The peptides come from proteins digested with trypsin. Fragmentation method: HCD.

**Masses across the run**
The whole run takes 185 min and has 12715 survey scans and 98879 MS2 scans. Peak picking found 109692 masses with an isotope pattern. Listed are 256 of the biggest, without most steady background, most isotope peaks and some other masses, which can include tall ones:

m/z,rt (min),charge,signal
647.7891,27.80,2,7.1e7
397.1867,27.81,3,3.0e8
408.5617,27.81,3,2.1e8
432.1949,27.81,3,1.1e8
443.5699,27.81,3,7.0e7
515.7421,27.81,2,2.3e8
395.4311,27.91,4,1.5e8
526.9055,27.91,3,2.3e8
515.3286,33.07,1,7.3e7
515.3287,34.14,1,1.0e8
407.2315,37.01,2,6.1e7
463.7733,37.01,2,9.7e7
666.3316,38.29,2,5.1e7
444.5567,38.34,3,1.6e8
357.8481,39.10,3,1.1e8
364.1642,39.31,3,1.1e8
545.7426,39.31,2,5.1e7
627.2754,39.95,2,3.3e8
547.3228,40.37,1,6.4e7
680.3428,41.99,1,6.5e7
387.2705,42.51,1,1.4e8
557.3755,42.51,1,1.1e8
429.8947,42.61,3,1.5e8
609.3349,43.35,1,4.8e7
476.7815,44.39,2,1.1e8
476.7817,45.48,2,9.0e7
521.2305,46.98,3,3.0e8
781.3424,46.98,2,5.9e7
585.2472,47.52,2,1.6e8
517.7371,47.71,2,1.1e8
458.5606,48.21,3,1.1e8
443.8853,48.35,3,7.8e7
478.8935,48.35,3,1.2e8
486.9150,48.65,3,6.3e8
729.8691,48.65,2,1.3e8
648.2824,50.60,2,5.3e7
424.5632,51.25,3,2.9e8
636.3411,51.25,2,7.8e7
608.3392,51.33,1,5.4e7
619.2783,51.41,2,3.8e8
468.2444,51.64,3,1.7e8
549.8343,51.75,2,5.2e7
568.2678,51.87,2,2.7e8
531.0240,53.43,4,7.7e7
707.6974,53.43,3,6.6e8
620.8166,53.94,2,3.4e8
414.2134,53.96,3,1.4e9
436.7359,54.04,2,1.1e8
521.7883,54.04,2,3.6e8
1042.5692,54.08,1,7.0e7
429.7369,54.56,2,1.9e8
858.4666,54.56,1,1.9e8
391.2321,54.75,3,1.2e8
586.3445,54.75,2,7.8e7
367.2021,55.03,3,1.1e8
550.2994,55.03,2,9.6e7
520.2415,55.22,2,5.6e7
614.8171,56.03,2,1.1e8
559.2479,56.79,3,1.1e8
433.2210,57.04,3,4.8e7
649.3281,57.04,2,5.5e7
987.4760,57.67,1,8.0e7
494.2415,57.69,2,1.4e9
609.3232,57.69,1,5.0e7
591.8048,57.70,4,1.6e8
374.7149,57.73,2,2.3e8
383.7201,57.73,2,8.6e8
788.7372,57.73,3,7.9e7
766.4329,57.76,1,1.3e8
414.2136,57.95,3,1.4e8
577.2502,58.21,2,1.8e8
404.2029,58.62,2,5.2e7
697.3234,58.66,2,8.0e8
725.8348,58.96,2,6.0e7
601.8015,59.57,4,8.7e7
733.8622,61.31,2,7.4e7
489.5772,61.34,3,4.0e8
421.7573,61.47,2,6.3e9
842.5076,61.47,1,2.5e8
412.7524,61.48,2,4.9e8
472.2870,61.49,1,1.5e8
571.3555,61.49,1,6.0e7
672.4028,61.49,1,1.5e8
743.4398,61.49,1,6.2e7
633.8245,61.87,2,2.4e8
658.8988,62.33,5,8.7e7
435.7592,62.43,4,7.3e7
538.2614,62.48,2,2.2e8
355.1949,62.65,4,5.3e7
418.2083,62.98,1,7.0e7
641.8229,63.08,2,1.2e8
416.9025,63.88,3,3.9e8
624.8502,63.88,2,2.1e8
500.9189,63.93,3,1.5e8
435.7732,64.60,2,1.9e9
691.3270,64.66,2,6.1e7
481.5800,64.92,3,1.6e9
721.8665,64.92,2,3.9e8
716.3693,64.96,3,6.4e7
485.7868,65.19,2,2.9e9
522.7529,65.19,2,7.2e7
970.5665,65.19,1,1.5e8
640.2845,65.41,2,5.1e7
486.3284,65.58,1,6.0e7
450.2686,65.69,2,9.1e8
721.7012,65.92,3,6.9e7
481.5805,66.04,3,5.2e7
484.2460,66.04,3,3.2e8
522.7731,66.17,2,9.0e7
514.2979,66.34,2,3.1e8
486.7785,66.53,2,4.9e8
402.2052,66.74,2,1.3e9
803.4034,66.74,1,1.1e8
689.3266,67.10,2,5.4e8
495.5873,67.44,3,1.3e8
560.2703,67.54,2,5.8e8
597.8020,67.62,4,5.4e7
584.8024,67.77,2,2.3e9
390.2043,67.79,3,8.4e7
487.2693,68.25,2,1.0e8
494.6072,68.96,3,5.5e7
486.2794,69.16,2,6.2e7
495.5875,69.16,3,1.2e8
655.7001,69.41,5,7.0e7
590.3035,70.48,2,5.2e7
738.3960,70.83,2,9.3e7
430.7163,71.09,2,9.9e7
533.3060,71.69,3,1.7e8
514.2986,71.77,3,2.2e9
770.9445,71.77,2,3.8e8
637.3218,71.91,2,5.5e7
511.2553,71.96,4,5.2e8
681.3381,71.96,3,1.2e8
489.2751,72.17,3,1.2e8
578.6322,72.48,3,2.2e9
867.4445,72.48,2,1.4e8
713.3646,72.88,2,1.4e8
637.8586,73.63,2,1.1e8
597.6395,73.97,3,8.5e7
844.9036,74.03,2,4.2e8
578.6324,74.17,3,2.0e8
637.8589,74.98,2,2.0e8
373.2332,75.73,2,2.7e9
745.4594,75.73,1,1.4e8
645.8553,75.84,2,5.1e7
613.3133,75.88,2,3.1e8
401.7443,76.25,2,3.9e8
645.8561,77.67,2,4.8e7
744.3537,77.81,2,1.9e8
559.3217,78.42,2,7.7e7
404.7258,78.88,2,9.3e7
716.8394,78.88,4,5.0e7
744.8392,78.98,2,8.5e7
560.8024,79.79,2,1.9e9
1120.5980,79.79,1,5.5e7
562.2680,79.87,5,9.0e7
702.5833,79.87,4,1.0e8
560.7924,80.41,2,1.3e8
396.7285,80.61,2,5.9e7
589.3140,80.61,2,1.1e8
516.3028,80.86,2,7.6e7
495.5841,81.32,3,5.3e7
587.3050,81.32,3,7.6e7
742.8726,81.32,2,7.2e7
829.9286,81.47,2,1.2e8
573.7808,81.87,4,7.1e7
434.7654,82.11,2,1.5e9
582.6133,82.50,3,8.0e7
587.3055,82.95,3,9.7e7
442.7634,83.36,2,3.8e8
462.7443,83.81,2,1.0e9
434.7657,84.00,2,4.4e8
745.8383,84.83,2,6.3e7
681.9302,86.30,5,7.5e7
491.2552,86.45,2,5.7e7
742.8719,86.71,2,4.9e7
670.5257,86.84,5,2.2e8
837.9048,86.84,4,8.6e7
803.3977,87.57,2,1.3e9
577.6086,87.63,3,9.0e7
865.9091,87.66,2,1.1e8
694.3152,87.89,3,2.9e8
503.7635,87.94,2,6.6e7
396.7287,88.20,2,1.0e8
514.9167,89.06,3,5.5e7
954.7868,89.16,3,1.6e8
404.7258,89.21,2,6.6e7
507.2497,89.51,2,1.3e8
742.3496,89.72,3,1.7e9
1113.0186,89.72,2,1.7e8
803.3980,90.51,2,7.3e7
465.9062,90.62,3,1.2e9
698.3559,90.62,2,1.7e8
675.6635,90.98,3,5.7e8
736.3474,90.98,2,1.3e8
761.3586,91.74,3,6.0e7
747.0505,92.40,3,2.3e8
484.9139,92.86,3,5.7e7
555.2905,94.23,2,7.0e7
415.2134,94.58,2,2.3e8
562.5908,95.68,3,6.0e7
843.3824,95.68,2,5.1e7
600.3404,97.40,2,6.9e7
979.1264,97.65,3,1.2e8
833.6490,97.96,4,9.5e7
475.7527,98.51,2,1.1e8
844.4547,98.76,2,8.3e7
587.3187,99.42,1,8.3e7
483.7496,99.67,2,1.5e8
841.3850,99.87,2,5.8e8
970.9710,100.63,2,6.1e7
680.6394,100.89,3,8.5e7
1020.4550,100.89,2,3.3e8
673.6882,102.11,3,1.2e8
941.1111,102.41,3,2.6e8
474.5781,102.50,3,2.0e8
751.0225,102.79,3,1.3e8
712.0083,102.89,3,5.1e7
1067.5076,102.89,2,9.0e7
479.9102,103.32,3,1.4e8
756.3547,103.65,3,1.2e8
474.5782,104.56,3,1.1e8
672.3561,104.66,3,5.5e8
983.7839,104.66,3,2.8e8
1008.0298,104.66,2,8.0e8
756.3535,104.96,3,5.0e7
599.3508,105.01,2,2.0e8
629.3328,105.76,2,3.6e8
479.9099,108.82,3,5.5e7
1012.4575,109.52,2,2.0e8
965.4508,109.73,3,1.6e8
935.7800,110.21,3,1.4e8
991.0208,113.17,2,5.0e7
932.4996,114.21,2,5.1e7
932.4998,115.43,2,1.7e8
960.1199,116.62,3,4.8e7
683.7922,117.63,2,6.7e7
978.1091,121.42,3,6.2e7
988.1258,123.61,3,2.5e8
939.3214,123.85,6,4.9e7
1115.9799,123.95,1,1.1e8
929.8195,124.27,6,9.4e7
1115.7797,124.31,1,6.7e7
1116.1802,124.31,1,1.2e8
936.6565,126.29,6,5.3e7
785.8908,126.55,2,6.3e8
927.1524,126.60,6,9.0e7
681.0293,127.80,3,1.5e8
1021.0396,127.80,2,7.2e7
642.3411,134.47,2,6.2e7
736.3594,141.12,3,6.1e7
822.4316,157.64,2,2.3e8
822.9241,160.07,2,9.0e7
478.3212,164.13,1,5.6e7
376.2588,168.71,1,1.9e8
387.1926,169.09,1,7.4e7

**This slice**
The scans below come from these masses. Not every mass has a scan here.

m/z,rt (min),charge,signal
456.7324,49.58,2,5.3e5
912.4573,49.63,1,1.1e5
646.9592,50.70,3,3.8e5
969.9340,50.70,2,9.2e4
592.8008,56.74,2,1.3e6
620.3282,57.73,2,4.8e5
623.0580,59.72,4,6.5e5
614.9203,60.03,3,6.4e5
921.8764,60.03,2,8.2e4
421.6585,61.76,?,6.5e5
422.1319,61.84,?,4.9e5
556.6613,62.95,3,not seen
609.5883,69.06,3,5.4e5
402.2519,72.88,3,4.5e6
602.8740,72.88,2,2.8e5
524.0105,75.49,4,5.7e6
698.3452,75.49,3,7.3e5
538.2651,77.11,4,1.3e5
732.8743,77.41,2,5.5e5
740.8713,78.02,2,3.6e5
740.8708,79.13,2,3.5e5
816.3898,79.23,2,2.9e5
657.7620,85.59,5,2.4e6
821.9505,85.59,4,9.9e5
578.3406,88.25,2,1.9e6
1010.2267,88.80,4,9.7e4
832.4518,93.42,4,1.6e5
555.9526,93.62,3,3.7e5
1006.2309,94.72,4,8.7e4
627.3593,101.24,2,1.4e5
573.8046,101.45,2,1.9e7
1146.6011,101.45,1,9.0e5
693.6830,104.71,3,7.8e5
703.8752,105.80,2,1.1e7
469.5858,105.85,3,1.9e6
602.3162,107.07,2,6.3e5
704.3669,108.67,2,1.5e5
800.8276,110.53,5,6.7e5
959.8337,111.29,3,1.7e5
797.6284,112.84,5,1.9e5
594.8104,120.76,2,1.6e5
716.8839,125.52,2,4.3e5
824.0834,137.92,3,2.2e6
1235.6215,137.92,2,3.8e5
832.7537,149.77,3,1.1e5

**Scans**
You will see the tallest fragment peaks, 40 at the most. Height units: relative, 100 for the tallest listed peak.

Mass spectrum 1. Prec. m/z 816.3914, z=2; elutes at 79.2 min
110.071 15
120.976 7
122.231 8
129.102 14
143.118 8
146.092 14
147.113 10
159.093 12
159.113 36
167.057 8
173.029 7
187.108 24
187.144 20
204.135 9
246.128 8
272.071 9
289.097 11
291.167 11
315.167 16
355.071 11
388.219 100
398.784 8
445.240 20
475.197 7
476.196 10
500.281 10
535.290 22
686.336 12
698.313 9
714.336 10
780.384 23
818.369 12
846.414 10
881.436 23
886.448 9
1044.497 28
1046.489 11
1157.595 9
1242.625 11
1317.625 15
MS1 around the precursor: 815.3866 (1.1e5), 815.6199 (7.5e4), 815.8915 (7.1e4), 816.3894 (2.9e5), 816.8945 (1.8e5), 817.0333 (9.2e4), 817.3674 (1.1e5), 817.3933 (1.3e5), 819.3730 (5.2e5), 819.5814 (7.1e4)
Assignment: SVQC(cam)LYTSSAFPSGK
Match probability: 99%
Assignments:
129.102 y1-H2O
147.113 y1
159.113 a2
187.108 b2
204.135 y2
289.097 int(QC(cam))
291.167 y3
315.167 b3
388.219 y4
475.197 b4
535.290 y5
714.336 y13-H2O^2
780.384 y8
881.436 y9
1044.497 y10
1157.595 y11
1317.625 y12

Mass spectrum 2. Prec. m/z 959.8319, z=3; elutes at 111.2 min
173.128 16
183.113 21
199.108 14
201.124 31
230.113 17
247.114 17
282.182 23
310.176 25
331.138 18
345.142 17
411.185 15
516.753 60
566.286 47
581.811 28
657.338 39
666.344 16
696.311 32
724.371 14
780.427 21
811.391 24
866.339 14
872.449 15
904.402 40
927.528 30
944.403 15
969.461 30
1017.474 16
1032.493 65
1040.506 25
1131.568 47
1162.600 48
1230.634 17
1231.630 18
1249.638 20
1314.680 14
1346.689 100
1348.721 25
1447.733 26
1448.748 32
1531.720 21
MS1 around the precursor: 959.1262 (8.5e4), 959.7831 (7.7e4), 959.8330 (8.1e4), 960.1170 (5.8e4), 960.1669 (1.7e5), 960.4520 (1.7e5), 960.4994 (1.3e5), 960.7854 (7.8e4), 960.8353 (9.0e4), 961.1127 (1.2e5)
Assignment: VDALHC(cam)PPAAVVTVTPSPEGVFSSLQAK
Match probability: 90%
Assignments:
199.108 int(TP)
201.124 y2-NH3
411.185 int(LHC(cam))
516.753 b10^2
566.286 b11^2
581.811 y11^2
657.338 b13-H2O^2
666.344 b13^2
696.311 b6
724.371 y14^2
780.427 y7
1032.493 b10
1131.568 b11
1162.600 y11
1230.634 b12
1231.630 y12-H2O
1249.638 y12
1346.689 y13
1447.733 y14
1448.748 y14 isotope

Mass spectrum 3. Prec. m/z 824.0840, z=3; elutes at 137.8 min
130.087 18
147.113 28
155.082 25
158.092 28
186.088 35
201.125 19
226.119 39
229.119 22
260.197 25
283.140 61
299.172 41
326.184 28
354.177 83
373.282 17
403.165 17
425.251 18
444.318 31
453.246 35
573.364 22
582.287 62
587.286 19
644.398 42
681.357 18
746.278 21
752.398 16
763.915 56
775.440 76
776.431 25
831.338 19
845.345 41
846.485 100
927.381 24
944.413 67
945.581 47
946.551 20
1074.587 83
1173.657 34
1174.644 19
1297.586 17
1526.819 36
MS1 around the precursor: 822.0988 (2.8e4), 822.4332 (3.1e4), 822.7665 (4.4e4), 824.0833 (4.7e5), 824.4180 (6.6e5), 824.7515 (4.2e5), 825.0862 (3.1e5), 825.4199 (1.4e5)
Assignment: NAIDDGC(cam)VVPGAGAVEVAMAEALIK
Match probability: 99%
Assignments:
130.087 y1-NH3
147.113 y1
155.082 int(PG)
158.092 a2
186.088 b2
201.125 int(ID-CO)
226.119 int(PGA)
229.119 int(ID)
260.197 y2
283.140 int(PGAG)
299.172 b3
354.177 int(PGAGA)
373.282 y3
403.165 int(AMAE)
444.318 y4
453.246 int(PGAGAV)
573.364 y5
644.398 y6
746.278 b7
763.915 y16^2
775.440 y7
845.345 b8
846.485 y8
927.381 b9-NH3
944.413 b9
1074.587 y10
1173.657 y11
1297.586 b14
1526.819 y16

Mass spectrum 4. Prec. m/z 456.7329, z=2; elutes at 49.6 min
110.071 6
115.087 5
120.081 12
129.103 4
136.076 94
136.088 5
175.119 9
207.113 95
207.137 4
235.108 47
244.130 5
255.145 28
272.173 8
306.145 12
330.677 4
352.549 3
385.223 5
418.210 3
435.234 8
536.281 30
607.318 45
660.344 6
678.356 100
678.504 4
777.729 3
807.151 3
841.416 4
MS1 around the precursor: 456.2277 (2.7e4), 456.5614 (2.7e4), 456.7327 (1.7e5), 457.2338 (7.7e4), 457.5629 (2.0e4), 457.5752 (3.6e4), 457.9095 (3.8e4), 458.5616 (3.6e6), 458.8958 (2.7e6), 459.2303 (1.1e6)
Assignment: AYAATYPR
Match probability: 99%
Assignments:
136.076 Y immonium
175.119 y1
207.113 a2
235.108 b2
244.130 int(AAT)
255.145 y2-NH3
272.173 y2
306.145 b3
330.677 y6-H2O^2
418.210 y3-NH3
435.234 y3
536.281 y4
607.318 y5
660.344 y6-H2O
678.356 y6
841.416 y7

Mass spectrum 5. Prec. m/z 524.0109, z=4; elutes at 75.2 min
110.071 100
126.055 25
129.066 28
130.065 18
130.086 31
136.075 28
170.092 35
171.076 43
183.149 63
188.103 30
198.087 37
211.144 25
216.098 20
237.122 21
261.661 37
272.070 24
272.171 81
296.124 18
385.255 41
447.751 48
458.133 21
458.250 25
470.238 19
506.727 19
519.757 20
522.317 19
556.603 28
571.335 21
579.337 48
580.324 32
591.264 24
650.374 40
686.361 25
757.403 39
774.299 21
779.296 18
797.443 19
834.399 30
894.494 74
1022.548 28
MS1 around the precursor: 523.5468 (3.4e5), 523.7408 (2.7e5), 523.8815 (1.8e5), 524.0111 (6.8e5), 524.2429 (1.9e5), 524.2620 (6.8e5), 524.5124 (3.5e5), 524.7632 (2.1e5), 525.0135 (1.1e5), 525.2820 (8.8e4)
Assignment: QSPLTYEDHGAPFAGHLPR
Match probability: 99%
Assignments:
110.071 H immonium
129.066 int(GA)
136.075 Y immonium
183.149 int(PL-CO)
188.103 a2
198.087 b2-H2O
211.144 int(PL)
216.098 b2
261.661 y4^2
272.171 y2
296.124 b3-NH3
385.255 y3
447.751 y8^2
470.238 y17^4
519.757 precursor-NH3^4
522.317 y4
556.603 y15^3
579.337 y5
591.264 b11-H2O^2
650.374 y6
797.443 y7
834.399 y15^2
894.494 y8
1022.548 y10

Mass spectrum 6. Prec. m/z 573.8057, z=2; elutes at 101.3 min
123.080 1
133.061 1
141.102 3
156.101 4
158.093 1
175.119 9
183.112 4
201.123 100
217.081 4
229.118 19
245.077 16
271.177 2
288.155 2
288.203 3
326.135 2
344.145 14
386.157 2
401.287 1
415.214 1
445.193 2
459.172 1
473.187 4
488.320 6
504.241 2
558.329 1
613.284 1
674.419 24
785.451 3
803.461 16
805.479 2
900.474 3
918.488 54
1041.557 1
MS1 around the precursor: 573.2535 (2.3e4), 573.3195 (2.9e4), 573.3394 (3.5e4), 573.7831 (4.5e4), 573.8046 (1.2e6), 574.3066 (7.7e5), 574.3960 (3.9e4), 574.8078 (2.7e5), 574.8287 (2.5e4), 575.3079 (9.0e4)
Assignment: DIDEVSSLLR
Match probability: 99%
Assignments:
158.093 y1-NH3
175.119 y1
201.123 a2
217.081 int(DE-CO)
229.118 b2
245.077 int(DE)
271.177 y2-NH3
288.155 int(SSL)
288.203 y2
326.135 b3-H2O
344.145 b3
401.287 y3
445.193 a4
473.187 b4
488.320 y4
558.329 y5-NH3
674.419 y6
785.451 y7-H2O
803.461 y7
900.474 y8-H2O
918.488 y8

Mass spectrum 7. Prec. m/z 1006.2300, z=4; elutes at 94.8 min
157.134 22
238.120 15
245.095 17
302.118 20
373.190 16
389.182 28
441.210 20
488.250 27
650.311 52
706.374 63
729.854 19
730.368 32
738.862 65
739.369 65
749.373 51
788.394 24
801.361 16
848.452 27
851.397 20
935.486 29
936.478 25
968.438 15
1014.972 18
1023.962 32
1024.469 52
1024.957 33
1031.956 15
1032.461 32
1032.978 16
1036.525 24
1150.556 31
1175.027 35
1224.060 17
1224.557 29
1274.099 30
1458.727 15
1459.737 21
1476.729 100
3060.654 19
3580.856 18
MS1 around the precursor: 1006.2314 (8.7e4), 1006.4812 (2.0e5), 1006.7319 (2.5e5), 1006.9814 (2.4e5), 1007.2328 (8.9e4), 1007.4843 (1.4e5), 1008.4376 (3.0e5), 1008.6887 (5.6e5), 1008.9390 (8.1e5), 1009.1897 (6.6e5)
Assignment: ALMGSFDDKVEDHGVVMSQPM(ox)GVVPGTANTSVVTSGETR
Match probability: 50%
Other possibilities: ALMGSFDDKVEDHGVVM(ox)SQPMGVVPGTANTSVVTSGETR (confidence 35%)
Assignments, assuming the first:
157.134 a2
245.095 int(PM(ox))
302.118 int(PM(ox)G)
373.190 b4
389.182 int(LMGS)
441.210 int(PGTAN)
650.311 y6
729.854 y15-H2O^2
730.368 y15-NH3^2
738.862 y15^2
739.369 y15^2 isotope
749.373 y7
788.394 y16^2
801.361 b15^2
848.452 y8
935.486 y9
1014.972 b19-H2O^2
1023.962 b19^2
1024.469 b19^2 isotope
1036.525 y10
1150.556 y11
1224.060 b23^2
1224.557 b23^2 isotope
1458.727 y15-H2O
1459.737 y15-H2O isotope
1476.729 y15

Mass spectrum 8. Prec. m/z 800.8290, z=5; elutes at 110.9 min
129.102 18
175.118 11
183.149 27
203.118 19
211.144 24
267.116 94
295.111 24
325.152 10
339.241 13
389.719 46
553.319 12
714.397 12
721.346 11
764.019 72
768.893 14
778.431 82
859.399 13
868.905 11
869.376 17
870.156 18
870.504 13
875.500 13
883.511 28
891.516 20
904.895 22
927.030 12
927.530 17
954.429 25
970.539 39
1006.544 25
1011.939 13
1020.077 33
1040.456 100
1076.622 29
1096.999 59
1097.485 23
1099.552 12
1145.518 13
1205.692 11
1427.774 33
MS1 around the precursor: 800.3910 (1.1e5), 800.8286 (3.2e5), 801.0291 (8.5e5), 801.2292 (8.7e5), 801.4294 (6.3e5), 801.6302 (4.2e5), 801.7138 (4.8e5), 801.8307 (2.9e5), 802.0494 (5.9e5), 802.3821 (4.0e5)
Assignment: M(ox)FPM(ox)DSKPSLLNPTGSILVSSPLKPNPLDLPQLQHR
Match probability: 90%
Assignments:
175.118 y1
183.149 int(PL-CO)
211.144 int(PL)
267.116 a2
295.111 b2
339.241 int(PLK)
389.719 y6^2
553.319 y4
714.397 y12^2
778.431 y6
859.399 b16-H2O^2
883.511 y15^2
891.516 y7
927.030 y16^2
927.530 y16^2 isotope
970.539 y17^2
1006.544 y8
1020.077 y18^2
1076.622 y19^2
1427.774 y12

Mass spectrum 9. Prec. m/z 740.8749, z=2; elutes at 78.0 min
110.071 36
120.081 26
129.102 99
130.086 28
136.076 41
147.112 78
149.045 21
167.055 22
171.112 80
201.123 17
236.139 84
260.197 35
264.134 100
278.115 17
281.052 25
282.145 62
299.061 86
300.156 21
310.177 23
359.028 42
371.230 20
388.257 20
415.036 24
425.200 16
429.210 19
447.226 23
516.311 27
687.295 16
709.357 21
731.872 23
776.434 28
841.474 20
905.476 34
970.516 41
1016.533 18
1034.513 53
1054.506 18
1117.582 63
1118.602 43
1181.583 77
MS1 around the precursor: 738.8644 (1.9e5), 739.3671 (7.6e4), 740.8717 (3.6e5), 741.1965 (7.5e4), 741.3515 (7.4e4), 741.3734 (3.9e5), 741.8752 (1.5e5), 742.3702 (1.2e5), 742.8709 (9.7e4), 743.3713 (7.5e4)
Assignment: (ac)-EKFEEM(ox)IQQIK
Match probability: 85%
Assignments:
120.081 F immonium
129.102 y1-H2O
130.086 y1-NH3
147.112 y1
260.197 y2
282.145 b2-H2O
300.156 b2
371.230 y3-NH3
388.257 y3
429.210 b3-H2O
447.226 b3
516.311 y4
687.295 b5-H2O
731.872 precursor-H2O^2
776.434 y6
841.474 y7-CH4SO
905.476 y7
970.516 y8-CH4SO
1034.513 y8
1117.582 y9-CH4SO
1181.583 y9

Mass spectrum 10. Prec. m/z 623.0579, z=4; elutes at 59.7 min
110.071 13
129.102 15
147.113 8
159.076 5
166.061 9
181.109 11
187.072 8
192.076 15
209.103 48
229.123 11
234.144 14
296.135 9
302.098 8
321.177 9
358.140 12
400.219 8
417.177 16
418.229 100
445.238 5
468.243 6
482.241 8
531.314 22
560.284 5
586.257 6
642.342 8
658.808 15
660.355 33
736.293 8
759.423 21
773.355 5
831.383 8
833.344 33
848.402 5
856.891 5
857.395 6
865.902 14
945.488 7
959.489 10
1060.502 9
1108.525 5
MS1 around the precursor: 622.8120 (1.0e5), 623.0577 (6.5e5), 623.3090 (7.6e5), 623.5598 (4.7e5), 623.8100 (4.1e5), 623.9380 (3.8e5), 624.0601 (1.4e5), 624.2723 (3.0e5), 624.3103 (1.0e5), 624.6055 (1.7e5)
Assignment: AHSVNNHAKPMEIDGEVEIPSSK
Match probability: 99%
Assignments:
110.071 H immonium
129.102 y1-H2O
147.113 y1
159.076 int(GE-CO)
181.109 a2
187.072 int(GE)
209.103 b2
234.144 y2
296.135 b3
302.098 int(DGE)
321.177 y3
358.140 int(PME)
400.219 y4-H2O
418.229 y4
531.314 y5
586.257 int(PMEID)
642.342 y6-H2O
658.808 b12^2
660.355 y6
759.423 y7
831.383 b8
856.891 b16-H2O^2
857.395 b16-NH3^2
865.902 b16^2
945.488 y9
959.489 b9
1060.502 y10

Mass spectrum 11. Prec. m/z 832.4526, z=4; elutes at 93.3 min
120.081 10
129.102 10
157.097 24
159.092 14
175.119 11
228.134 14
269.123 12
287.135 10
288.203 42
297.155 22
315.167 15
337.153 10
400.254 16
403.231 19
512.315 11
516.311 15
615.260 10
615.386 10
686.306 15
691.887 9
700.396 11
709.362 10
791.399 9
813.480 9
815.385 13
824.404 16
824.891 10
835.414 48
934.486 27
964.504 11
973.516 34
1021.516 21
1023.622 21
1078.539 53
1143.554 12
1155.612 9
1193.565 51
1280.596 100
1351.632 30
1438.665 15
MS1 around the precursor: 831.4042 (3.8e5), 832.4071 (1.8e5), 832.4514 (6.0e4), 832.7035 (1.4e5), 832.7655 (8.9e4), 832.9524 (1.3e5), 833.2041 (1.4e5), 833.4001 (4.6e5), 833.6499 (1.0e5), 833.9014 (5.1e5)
Assignment: unassigned

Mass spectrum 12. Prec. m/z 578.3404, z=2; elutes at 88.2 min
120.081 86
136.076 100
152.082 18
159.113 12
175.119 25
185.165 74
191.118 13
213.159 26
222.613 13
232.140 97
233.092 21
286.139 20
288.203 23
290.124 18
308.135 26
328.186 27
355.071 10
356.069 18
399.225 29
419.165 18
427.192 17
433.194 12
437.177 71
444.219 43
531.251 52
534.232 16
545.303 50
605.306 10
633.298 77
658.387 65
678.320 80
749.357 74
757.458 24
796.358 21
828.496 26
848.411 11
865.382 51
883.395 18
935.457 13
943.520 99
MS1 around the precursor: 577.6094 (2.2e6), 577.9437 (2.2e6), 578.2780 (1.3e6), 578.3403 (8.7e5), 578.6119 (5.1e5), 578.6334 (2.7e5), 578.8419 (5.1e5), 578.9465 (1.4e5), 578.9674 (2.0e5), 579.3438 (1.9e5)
Assignment: LVDAVLGAEIR
Match probability: 99%
Assignments:
175.119 y1
185.165 a2
213.159 b2
286.139 int(VDA)
288.203 y2
328.186 b3
399.225 b4
545.303 y5
658.387 y6
757.458 y7
828.496 y8
943.520 y9

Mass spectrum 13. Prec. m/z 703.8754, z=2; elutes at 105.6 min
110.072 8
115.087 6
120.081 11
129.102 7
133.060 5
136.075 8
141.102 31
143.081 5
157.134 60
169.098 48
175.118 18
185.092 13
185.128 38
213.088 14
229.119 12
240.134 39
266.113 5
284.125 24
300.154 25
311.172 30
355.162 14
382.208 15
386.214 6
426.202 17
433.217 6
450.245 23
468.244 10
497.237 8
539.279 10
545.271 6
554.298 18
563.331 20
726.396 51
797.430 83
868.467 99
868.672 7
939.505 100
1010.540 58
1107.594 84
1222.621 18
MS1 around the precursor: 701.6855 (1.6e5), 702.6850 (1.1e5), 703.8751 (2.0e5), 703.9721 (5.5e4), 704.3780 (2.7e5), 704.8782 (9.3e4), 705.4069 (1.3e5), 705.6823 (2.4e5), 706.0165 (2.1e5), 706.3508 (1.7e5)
Assignment: ALDPAAAAYLFQR
Match probability: 99%
Assignments:
115.087 int(AA-CO)
120.081 F immonium
136.075 Y immonium
141.102 int(PA-CO)
143.081 int(AA)
157.134 a2
169.098 int(PA)
175.118 y1
185.092 int(DP-CO)
185.128 b2
213.088 int(DP)
229.119 int(LD)
240.134 int(PAA)
284.125 int(DPA)
300.154 b3
311.172 int(PAAA)
355.162 int(DPAA)
382.208 int(PAAAA)
433.217 y3-NH3
450.245 y3
468.244 b5
539.279 b6
545.271 int(PAAAAY)
554.298 y10^2
563.331 y4
726.396 y5
797.430 y6
868.467 y7
939.505 y8
1010.540 y9
1107.594 y10
1222.621 y11

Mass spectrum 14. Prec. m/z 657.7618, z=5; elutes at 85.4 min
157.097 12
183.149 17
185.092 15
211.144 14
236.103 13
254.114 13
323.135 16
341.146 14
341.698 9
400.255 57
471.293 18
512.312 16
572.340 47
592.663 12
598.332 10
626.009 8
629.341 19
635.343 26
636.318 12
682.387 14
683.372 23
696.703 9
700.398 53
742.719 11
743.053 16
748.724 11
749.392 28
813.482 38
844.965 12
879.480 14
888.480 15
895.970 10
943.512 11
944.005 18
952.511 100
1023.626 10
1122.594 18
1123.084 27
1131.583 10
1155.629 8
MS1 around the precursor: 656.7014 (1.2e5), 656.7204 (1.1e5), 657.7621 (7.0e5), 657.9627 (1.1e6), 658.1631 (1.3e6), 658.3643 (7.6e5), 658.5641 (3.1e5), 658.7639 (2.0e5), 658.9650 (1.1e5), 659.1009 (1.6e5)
Assignment: LGGEAAHLPHLRPLPESQPSSSPLLQTAPGVK
Match probability: 90%
Assignments:
157.097 int(GV)
183.149 int(LP-CO)
185.092 int(PS)
211.144 int(LP)
341.698 y7-H2O^2
400.255 y4
471.293 y5
512.312 y10^2
572.340 y6
635.343 b18^3
682.387 y7-H2O
683.372 y7-NH3
696.703 b20^3
700.398 y7
749.392 b8
813.482 y8
844.965 b16^2
879.480 b17-H2O^2
888.480 b17^2
943.512 b18-H2O^2
944.005 b18-NH3^2
952.511 b18^2
1023.626 y10
1131.583 b22^2

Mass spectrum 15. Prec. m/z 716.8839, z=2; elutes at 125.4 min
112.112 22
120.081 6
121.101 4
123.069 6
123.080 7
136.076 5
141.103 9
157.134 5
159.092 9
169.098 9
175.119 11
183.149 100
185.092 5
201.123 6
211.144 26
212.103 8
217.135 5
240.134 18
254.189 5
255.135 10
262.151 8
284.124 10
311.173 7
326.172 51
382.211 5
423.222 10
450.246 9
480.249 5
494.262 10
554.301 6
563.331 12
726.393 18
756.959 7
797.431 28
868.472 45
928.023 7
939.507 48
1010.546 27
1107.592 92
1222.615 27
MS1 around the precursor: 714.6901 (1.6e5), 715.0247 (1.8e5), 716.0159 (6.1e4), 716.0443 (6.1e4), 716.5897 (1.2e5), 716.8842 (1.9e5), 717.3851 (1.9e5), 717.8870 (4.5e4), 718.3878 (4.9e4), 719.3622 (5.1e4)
Compared with scan 13, this peptide measures about 26.02 Da heavier. Recurring here: that scan's y5, y6, y7, y8, y9, y10, y10^2 and y11. Shifted by that mass: scan 13's b2 to 211.144, b3 to 326.172, b5 to 494.262.
Assignment: (+26)-ALDPAAAAYLFQR
Match probability: 85%
Assignments:
120.081 F immonium
136.076 Y immonium
141.103 int(PA-CO)
169.098 int(PA)
175.119 y1
183.149 a2
211.144 b2
240.134 int(PAA)
284.124 int(DPA)
311.173 int(PAAA)
326.172 b3
382.211 int(PAAAA)
423.222 b4
450.246 y3
494.262 b5
554.301 y10^2
563.331 y4
726.393 y5
797.431 y6
868.472 y7
939.507 y8
1010.546 y9
1107.592 y10
1222.615 y11

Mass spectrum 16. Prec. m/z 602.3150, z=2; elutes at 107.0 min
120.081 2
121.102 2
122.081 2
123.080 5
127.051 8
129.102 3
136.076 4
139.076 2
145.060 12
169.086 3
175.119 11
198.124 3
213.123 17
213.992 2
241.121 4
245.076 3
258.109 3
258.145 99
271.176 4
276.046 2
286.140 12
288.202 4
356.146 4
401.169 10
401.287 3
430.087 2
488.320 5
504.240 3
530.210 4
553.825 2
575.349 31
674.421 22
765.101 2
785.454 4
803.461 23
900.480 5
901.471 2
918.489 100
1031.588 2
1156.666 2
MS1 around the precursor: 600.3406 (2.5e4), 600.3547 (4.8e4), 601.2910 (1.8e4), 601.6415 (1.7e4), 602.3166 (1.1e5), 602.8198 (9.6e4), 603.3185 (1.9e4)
Compared with scan 6, this peptide measures about 57.02 Da heavier. Recurring here: scan 6's y1, y2, y3, y4, y6, y7 and y8. Moved by the same mass: that scan's b2 to 286.140, b3 to 401.169, b4 to 530.210.
Assignment: (cam)-DIDEVSSLLR
Match probability: 65%
Other possibilities: D(cam)IDEVSSLLR (confidence 20%)
Assignments, assuming the first:
145.060 a1
175.119 y1
245.076 int(DE)
258.145 a2
271.176 y2-NH3
286.140 b2
288.202 y2
401.169 b3
401.287 y3
488.320 y4
530.210 b4
575.349 y5
674.421 y6
785.454 y7-H2O
803.461 y7
900.480 y8-H2O
901.471 y8-NH3
918.489 y8
1031.588 y9

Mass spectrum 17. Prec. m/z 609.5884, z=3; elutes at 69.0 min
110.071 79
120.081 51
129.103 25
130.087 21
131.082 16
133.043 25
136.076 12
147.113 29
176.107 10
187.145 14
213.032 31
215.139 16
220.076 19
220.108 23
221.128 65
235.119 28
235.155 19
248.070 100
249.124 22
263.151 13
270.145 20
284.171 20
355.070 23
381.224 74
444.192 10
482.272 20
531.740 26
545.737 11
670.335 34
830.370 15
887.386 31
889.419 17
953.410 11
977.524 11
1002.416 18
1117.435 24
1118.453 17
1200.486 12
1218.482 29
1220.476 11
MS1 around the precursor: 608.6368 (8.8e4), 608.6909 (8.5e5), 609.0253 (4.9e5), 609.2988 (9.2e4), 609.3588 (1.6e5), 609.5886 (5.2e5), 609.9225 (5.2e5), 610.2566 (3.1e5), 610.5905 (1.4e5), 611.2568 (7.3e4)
Assignment: SC(cam)LTFTDDGC(cam)GMTPHK
Match probability: 99%
Assignments:
110.071 H immonium
120.081 F immonium
129.103 y1-H2O
130.087 y1-NH3
133.043 C(cam) immonium
147.113 y1
187.145 int(LT-CO)
215.139 int(LT)
220.076 a2
221.128 int(TF-CO)
235.119 int(PH)
248.070 b2
249.124 int(TF)
284.171 y2
381.224 y3
444.192 y8^2
482.272 y4
670.335 y6
830.370 y7
887.386 y8
1002.416 y9
1117.435 y10
1200.486 y11-H2O
1218.482 y11

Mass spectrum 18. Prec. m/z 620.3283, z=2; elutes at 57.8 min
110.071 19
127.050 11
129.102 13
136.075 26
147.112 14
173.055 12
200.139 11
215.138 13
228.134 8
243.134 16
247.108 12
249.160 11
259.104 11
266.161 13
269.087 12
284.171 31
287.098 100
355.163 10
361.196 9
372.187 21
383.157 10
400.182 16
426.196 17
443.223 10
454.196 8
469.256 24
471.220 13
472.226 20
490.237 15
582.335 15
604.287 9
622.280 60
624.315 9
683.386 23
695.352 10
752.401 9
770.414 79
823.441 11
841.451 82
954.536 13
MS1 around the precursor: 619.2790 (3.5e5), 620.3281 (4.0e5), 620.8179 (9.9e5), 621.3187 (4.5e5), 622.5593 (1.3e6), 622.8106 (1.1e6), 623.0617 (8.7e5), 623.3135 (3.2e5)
Assignment: NGNLASTLGQHK
Match probability: 99%
Assignments:
110.071 H immonium
129.102 y1-H2O
147.112 y1
200.139 int(NL-CO)
215.138 int(TL)
228.134 int(NL)
266.161 y2-H2O
269.087 b3-NH3
284.171 y2
469.256 y4
582.335 y5
683.386 y6
752.401 y7-H2O
770.414 y7
823.441 y8-H2O
841.451 y8
954.536 y9

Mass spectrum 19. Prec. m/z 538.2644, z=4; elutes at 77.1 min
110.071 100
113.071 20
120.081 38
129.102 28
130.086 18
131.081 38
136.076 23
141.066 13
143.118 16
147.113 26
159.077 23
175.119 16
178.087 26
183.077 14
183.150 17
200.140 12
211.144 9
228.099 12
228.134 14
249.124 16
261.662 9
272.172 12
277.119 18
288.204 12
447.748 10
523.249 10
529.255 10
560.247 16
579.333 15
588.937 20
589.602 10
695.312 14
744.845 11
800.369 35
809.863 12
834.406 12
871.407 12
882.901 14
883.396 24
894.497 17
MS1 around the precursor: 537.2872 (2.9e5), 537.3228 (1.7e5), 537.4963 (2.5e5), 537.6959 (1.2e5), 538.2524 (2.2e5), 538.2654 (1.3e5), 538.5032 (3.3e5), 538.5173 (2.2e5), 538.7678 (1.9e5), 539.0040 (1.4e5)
Assignment: (cam)-QSPLTYEDHGAPFAGHLPR
Match probability: 30%
Assignments:
110.071 H immonium
120.081 F immonium
136.076 Y immonium
175.119 y1
261.662 y4^2
272.172 y2
447.748 y8^2
579.333 y5
834.406 y15^2
883.396 b16^2
894.497 y8

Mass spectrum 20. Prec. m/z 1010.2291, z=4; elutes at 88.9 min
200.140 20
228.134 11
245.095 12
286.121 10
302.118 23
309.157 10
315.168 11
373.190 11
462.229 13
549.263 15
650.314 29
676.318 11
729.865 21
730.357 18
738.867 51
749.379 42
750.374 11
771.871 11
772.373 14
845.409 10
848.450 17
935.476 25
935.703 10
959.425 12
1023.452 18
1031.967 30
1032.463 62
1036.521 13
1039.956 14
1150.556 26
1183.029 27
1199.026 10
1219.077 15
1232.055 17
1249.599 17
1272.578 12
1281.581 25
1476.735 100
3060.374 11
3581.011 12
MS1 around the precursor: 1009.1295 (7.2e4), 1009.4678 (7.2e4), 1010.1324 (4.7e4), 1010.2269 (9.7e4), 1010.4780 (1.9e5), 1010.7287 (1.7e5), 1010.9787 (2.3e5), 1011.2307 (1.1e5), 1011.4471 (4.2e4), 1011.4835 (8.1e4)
Assignment: ALMGSFDDKVEDHGVVM(ox)SQPM(ox)GVVPGTANTSVVTSGETR
Match probability: 80%
Assignments:
245.095 int(PM(ox))
302.118 int(PM(ox)G)
373.190 b4
462.229 y4
549.263 y5
650.314 y6
729.865 y15-H2O^2
730.357 y15-NH3^2
738.867 y15^2
749.379 y7
848.450 y8
935.476 y9
959.425 b18-NH3^2
1023.452 b19-NH3^2
1031.967 b19^2
1032.463 b19^2 isotope
1036.521 y10
1150.556 y11
1219.077 y24^2
1232.055 b23^2
1272.578 b24-H2O^2
1281.581 b24^2
1476.735 y15

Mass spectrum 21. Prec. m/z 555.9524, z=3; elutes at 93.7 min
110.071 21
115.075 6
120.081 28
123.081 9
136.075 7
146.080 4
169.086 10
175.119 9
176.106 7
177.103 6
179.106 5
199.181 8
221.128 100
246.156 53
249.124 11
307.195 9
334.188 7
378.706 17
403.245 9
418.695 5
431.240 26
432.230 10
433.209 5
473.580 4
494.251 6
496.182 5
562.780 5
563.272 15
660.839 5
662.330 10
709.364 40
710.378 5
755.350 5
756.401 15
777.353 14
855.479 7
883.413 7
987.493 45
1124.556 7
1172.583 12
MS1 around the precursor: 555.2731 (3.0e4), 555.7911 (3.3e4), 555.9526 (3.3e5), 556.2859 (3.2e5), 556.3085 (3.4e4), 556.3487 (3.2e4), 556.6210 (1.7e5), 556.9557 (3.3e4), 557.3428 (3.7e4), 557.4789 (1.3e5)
Assignment: TFPPVHPLDVMADAR
Match probability: 99%
Assignments:
110.071 H immonium
120.081 F immonium
175.119 y1
221.128 a2
246.156 y2
249.124 b2
334.188 int(PVH)
431.240 int(PPVH)
494.251 y9^2
562.780 y10^2
660.839 y12^2
662.330 y6
709.364 y13^2
777.353 y7
987.493 y9
1124.556 y10

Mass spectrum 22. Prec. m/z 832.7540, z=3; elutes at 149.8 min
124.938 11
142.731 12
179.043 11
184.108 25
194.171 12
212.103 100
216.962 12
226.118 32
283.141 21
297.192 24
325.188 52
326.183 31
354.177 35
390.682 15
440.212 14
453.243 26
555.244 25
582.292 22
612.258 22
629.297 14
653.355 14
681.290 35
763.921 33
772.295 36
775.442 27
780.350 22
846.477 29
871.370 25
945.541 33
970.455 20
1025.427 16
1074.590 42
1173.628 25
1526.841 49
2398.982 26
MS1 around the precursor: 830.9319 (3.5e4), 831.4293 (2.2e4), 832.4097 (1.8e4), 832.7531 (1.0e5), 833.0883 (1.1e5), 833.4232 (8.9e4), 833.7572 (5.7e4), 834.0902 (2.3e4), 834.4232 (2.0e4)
Relative to scan 3, the neutral mass is about 26.01 Da heavier. Recurring here: that scan's y7, y8, y10, y16 and y16^2. Shifted by that mass: that scan's b2 to 212.103, b3 to 325.188, b7 to 772.295, b8 to 871.370.
Assignment: (+26)-NAIDDGC(cam)VVPGAGAVEVAMAEALIK
Match probability: 90%
Assignments:
184.108 a2
212.103 b2
226.118 int(PGA)
283.141 int(PGAG)
297.192 a3
325.188 b3
354.177 int(PGAGA)
440.212 b4
555.244 b5
612.258 b6
763.921 y16^2
772.295 b7
775.442 y7
846.477 y8
871.370 b8
945.541 y9
1074.590 y10
1526.841 y16

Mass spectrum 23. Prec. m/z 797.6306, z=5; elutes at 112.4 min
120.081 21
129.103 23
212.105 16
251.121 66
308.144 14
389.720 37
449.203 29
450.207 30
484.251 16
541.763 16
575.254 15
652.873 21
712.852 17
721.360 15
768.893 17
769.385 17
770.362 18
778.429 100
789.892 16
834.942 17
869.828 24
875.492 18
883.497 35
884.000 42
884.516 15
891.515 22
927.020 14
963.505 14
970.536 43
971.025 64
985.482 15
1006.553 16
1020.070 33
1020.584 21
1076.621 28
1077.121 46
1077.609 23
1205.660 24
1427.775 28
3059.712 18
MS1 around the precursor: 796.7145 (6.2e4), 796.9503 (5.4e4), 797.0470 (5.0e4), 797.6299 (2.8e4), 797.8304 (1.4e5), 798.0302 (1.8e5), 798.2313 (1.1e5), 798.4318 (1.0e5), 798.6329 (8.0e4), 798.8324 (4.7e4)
Against scan 8, the neutral mass is about 15.99 Da lighter. The peaks in common include that scan's y7, y8, y12, y15^2, y16^2, y17^2, y18^2 and y19^2.
Assignment: MFPM(ox)DSKPSLLNPTGSILVSSPLKPNPLDLPQLQHR
Match probability: 50%
Other possibilities: M(ox)FPMDSKPSLLNPTGSILVSSPLKPNPLDLPQLQHR (confidence 40%)
Assignments, assuming the first:
120.081 F immonium
212.105 y3-NH3^2
251.121 a2
389.720 y6^2
778.429 y6
869.828 y24^3
883.497 y15^2
884.000 y15^2 isotope
891.515 y7
927.020 y16^2
970.536 y17^2
1006.553 y8
1020.070 y18^2
1076.621 y19^2
1077.121 y19^2 isotope
1427.775 y12

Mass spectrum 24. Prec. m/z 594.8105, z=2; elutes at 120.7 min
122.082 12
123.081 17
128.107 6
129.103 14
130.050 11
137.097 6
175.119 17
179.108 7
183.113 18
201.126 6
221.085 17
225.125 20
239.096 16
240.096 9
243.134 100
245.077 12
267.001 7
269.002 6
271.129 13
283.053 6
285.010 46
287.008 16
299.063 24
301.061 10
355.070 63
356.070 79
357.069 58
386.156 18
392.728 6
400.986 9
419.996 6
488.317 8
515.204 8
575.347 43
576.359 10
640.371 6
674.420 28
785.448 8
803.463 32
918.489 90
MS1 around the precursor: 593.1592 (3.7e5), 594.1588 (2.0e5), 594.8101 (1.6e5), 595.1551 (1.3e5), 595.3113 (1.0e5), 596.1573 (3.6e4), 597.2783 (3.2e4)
Against scan 6, the neutral mass is about 42.01 Da heavier. Shared peaks include that scan's y1, y4, y6, y7 and y8. Shifted by that mass: scan 6's b2 to 271.129, b3 to 386.156, b4 to 515.204.
Assignment: (ac)-DIDEVSSLLR
Match probability: 80%
Assignments:
130.050 a1
175.119 y1
243.134 a2
245.077 int(DE)
271.129 b2
386.156 b3
488.317 y4
515.204 b4
575.347 y5
674.420 y6
785.448 y7-H2O
803.463 y7
918.489 y8

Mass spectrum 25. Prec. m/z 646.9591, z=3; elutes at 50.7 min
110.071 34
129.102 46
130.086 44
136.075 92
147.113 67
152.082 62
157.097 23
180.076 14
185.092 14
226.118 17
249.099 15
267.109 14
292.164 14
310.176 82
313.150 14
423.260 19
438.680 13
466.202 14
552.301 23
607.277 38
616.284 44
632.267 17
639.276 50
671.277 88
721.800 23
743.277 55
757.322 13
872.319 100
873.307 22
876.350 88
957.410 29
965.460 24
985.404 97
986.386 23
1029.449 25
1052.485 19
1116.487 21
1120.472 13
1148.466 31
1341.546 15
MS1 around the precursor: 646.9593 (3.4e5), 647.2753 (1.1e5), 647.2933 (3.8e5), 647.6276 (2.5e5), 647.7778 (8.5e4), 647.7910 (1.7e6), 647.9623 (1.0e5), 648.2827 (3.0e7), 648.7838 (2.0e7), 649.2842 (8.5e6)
Assignment: SPQLATPGSSHPGEEEC(cam)R
Match probability: 90%
Assignments:
110.071 H immonium
157.097 a2
185.092 b2
313.150 b3
438.680 y7^2
466.202 int(PGSSH)
671.277 y12^2
721.800 y13^2
757.322 y14^2
876.350 y7
1341.546 y12

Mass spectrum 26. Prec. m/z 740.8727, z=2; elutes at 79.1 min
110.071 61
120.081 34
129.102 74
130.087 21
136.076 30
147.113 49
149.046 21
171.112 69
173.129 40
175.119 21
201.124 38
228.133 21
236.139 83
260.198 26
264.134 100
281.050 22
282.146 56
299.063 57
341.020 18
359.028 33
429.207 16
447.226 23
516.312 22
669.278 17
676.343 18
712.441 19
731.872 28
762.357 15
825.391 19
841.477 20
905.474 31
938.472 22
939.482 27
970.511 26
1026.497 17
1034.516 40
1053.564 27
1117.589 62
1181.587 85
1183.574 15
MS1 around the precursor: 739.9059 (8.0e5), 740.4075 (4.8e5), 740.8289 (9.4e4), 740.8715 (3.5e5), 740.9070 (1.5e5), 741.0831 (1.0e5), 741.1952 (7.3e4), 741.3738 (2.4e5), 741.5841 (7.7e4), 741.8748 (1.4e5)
The same precursor as scan 9. Recurring here: that scan's b3, y1, y2, y4, y7, y8 and y9.
Assignment: (ac)-EKFEEM(ox)IQQIK
Match probability: 80%
Assignments:
120.081 F immonium
129.102 y1-H2O
130.087 y1-NH3
147.113 y1
260.198 y2
282.146 b2-H2O
429.207 b3-H2O
447.226 b3
516.312 y4
731.872 precursor-H2O^2
841.477 y7-CH4SO
905.474 y7
1034.516 y8
1117.589 y9-CH4SO
1181.587 y9

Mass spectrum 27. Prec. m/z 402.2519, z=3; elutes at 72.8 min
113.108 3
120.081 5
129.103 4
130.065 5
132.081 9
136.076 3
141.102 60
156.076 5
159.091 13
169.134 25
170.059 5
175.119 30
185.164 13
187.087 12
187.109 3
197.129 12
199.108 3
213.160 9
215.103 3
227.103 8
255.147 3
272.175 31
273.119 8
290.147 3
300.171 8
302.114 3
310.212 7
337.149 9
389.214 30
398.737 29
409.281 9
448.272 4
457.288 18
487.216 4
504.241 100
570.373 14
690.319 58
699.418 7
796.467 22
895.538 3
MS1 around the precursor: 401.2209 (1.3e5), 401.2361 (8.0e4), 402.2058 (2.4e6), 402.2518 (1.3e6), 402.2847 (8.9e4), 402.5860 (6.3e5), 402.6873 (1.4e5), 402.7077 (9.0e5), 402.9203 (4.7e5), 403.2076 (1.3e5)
Assignment: PVIVPELGKPR
Match probability: 99%
Assignments:
169.134 a2
175.119 y1
197.129 b2
255.147 y2-NH3
272.175 y2
310.212 b3
398.737 y7^2
409.281 b4
448.272 y8^2
457.288 y4
570.373 y5
699.418 y6
796.467 y7
895.538 y8

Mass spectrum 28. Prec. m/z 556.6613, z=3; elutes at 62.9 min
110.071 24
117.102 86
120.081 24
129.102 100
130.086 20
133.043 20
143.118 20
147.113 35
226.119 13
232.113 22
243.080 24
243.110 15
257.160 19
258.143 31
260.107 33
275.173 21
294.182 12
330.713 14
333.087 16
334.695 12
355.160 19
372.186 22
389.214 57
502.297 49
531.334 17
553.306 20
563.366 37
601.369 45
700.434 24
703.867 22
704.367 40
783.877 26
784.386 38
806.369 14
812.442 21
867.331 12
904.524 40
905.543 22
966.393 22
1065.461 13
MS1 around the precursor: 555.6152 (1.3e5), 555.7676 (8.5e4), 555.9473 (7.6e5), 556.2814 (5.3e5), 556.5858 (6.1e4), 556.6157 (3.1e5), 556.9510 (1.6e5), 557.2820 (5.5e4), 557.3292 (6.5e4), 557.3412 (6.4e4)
Assignment: PRPLVPPVSGHATIAR
Match probability: 75%
Assignments:
110.071 H immonium
257.160 y5-H2O^2
330.713 b6^2
334.695 y6^2
531.334 y5
553.306 y11^2
563.366 b5
812.442 y8

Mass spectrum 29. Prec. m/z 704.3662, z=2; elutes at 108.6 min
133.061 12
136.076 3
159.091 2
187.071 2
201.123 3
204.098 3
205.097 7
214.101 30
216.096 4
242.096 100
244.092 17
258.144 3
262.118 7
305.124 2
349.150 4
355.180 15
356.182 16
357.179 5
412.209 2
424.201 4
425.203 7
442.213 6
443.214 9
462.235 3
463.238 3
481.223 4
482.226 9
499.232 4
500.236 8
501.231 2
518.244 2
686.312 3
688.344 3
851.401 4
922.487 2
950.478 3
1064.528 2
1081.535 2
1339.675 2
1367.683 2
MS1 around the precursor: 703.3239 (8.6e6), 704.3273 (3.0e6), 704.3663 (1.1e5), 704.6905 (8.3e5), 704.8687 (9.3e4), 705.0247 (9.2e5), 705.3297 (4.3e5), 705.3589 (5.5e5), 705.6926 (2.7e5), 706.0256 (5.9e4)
Assignment: ALDPAAAAYLFQ(deam)R
Match probability: 40%
Other possibilities: ELGYRAGLGSQEK (confidence 15%)
Assignments, assuming the first:
136.076 Y immonium
462.235 y8-NH3^2

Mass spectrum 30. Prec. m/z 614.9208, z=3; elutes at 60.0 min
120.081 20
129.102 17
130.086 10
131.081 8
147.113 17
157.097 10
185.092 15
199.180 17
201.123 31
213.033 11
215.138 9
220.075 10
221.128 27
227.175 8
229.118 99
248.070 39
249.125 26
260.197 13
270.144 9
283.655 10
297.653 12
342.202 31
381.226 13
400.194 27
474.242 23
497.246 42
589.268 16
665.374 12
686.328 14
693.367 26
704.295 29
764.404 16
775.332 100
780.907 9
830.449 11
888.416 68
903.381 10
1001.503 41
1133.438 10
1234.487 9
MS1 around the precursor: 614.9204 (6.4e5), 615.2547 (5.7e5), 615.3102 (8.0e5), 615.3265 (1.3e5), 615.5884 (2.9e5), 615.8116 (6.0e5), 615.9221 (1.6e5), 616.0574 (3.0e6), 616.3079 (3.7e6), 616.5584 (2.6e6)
Relative to scan 17, this peptide measures about 16.00 Da heavier. Recurring here: that scan's b2, y1 and y3. Shifted by that mass: scan 17's y6 to 686.328, y8 to 903.381, y10 to 1133.438, y11 to 1234.487.
Assignment: SC(cam)LTFTDDGC(cam)GM(ox)TPHK
Match probability: 90%
Assignments:
120.081 F immonium
129.102 y1-H2O
130.086 y1-NH3
147.113 y1
220.075 a2
248.070 b2
381.226 y3
686.328 y6
903.381 y8
1133.438 y10
1234.487 y11

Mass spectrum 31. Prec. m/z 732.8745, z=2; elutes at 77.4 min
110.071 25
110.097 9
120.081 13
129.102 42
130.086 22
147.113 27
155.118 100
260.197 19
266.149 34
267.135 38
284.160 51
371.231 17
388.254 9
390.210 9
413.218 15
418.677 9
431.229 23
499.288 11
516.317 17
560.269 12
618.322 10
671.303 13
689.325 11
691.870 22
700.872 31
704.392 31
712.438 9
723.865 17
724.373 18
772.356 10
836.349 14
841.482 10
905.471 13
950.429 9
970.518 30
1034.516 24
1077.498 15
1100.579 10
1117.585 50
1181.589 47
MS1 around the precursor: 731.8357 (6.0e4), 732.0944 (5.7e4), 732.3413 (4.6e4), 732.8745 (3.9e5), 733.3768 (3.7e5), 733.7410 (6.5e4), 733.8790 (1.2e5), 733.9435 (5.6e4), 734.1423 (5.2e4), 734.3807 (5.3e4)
Against scan 9, the neutral mass is about 16.00 Da lighter. Shared peaks include that scan's y1, y2, y3, y4, y7, y8 and y9. Shifted by that mass: scan 9's b2 to 284.160, b3 to 431.229.
Assignment: (+26)-EKFEEM(ox)IQQIK
Match probability: 90%
Assignments:
120.081 F immonium
129.102 y1-H2O
130.086 y1-NH3
147.113 y1
260.197 y2
266.149 b2-H2O
267.135 b2-NH3
284.160 b2
371.231 y3-NH3
388.254 y3
413.218 b3-H2O
418.677 b6^2
431.229 b3
499.288 y4-NH3
516.317 y4
560.269 b4
671.303 b5-H2O
700.872 precursor-CH4SO^2
712.438 y6-CH4SO
723.865 precursor-H2O^2
724.373 precursor-H2O^2 isotope
772.356 b6-CH4SO
836.349 b6
841.482 y7-CH4SO
905.471 y7
970.518 y8-CH4SO
1034.516 y8
1077.498 b8
1117.585 y9-CH4SO
1181.589 y9

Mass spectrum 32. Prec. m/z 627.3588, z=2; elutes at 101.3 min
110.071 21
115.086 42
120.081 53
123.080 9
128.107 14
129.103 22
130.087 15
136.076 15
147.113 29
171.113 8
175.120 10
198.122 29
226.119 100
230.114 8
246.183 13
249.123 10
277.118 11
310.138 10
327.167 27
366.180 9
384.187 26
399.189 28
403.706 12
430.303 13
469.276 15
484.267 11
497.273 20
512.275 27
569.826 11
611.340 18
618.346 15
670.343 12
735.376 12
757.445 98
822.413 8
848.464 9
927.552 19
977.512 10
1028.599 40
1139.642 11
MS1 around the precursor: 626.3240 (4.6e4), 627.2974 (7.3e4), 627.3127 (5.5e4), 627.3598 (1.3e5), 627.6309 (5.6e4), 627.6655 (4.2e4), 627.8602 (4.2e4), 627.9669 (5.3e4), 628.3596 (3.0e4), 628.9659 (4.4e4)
Assignment: PQTGIPTEALVK
Match probability: 99%
Assignments:
129.103 y1-H2O
130.087 y1-NH3
147.113 y1
171.113 int(GI)
198.122 a2
226.119 b2
230.114 int(QT)
246.183 y2
310.138 b3-NH3
327.167 b3
366.180 b4-H2O
384.187 b4
399.189 int(PTEA)
430.303 y4
469.276 a5
497.273 b5
512.275 int(PTEAL)
569.826 y11-H2O^2
611.340 int(PTEALV)
757.445 y7
927.552 y9
1028.599 y10
1139.642 y11-NH3

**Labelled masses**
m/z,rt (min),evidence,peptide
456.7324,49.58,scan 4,AYAATYPR
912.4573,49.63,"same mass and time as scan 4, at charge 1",AYAATYPR
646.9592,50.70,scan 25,SPQLATPGSSHPGEEEC(cam)R
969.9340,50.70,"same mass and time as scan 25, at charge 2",SPQLATPGSSHPGEEEC(cam)R
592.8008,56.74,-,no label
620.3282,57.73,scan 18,NGNLASTLGQHK
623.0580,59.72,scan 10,AHSVNNHAKPMEIDGEVEIPSSK
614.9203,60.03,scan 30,SC(cam)LTFTDDGC(cam)GM(ox)TPHK
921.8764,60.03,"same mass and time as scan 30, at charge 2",SC(cam)LTFTDDGC(cam)GM(ox)TPHK
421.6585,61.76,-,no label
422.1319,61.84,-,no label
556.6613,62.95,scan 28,PRPLVPPVSGHATIAR (uncertain)
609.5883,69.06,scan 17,SC(cam)LTFTDDGC(cam)GMTPHK
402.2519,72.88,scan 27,PVIVPELGKPR
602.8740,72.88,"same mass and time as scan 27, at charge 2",PVIVPELGKPR
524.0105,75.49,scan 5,QSPLTYEDHGAPFAGHLPR
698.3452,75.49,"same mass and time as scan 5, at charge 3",QSPLTYEDHGAPFAGHLPR
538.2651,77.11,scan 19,(cam)-QSPLTYEDHGAPFAGHLPR (only a guess)
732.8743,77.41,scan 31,(+26)-EKFEEM(ox)IQQIK
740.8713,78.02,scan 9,(ac)-EKFEEM(ox)IQQIK
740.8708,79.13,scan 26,(ac)-EKFEEM(ox)IQQIK (uncertain)
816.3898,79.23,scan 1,SVQC(cam)LYTSSAFPSGK
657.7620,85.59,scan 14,LGGEAAHLPHLRPLPESQPSSSPLLQTAPGVK
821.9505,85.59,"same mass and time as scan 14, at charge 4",LGGEAAHLPHLRPLPESQPSSSPLLQTAPGVK
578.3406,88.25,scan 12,LVDAVLGAEIR
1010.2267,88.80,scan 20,ALMGSFDDKVEDHGVVM(ox)SQPM(ox)GVVPGTANTSVVTSGETR (uncertain)
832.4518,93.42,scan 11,no label
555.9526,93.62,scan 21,TFPPVHPLDVMADAR
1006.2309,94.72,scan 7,ALMGSFDDKVEDHGVVMSQPM(ox)GVVPGTANTSVVTSGETR (site uncertain)
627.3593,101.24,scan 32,PQTGIPTEALVK
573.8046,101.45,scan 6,DIDEVSSLLR
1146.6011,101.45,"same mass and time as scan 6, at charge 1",DIDEVSSLLR
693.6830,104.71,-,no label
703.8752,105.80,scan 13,ALDPAAAAYLFQR
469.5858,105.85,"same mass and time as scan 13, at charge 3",ALDPAAAAYLFQR
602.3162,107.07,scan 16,(cam)-DIDEVSSLLR (site uncertain)
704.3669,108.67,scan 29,ALDPAAAAYLFQ(deam)R (only a guess)
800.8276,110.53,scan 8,M(ox)FPM(ox)DSKPSLLNPTGSILVSSPLKPNPLDLPQLQHR
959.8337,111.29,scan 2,VDALHC(cam)PPAAVVTVTPSPEGVFSSLQAK
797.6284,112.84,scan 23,MFPM(ox)DSKPSLLNPTGSILVSSPLKPNPLDLPQLQHR (site uncertain)
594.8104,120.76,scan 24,(ac)-DIDEVSSLLR (uncertain)
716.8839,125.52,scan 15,(+26)-ALDPAAAAYLFQR
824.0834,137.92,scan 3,NAIDDGC(cam)VVPGAGAVEVAMAEALIK
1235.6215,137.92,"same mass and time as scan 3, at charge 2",NAIDDGC(cam)VVPGAGAVEVAMAEALIK
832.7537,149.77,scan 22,(+26)-NAIDDGC(cam)VVPGAGAVEVAMAEALIK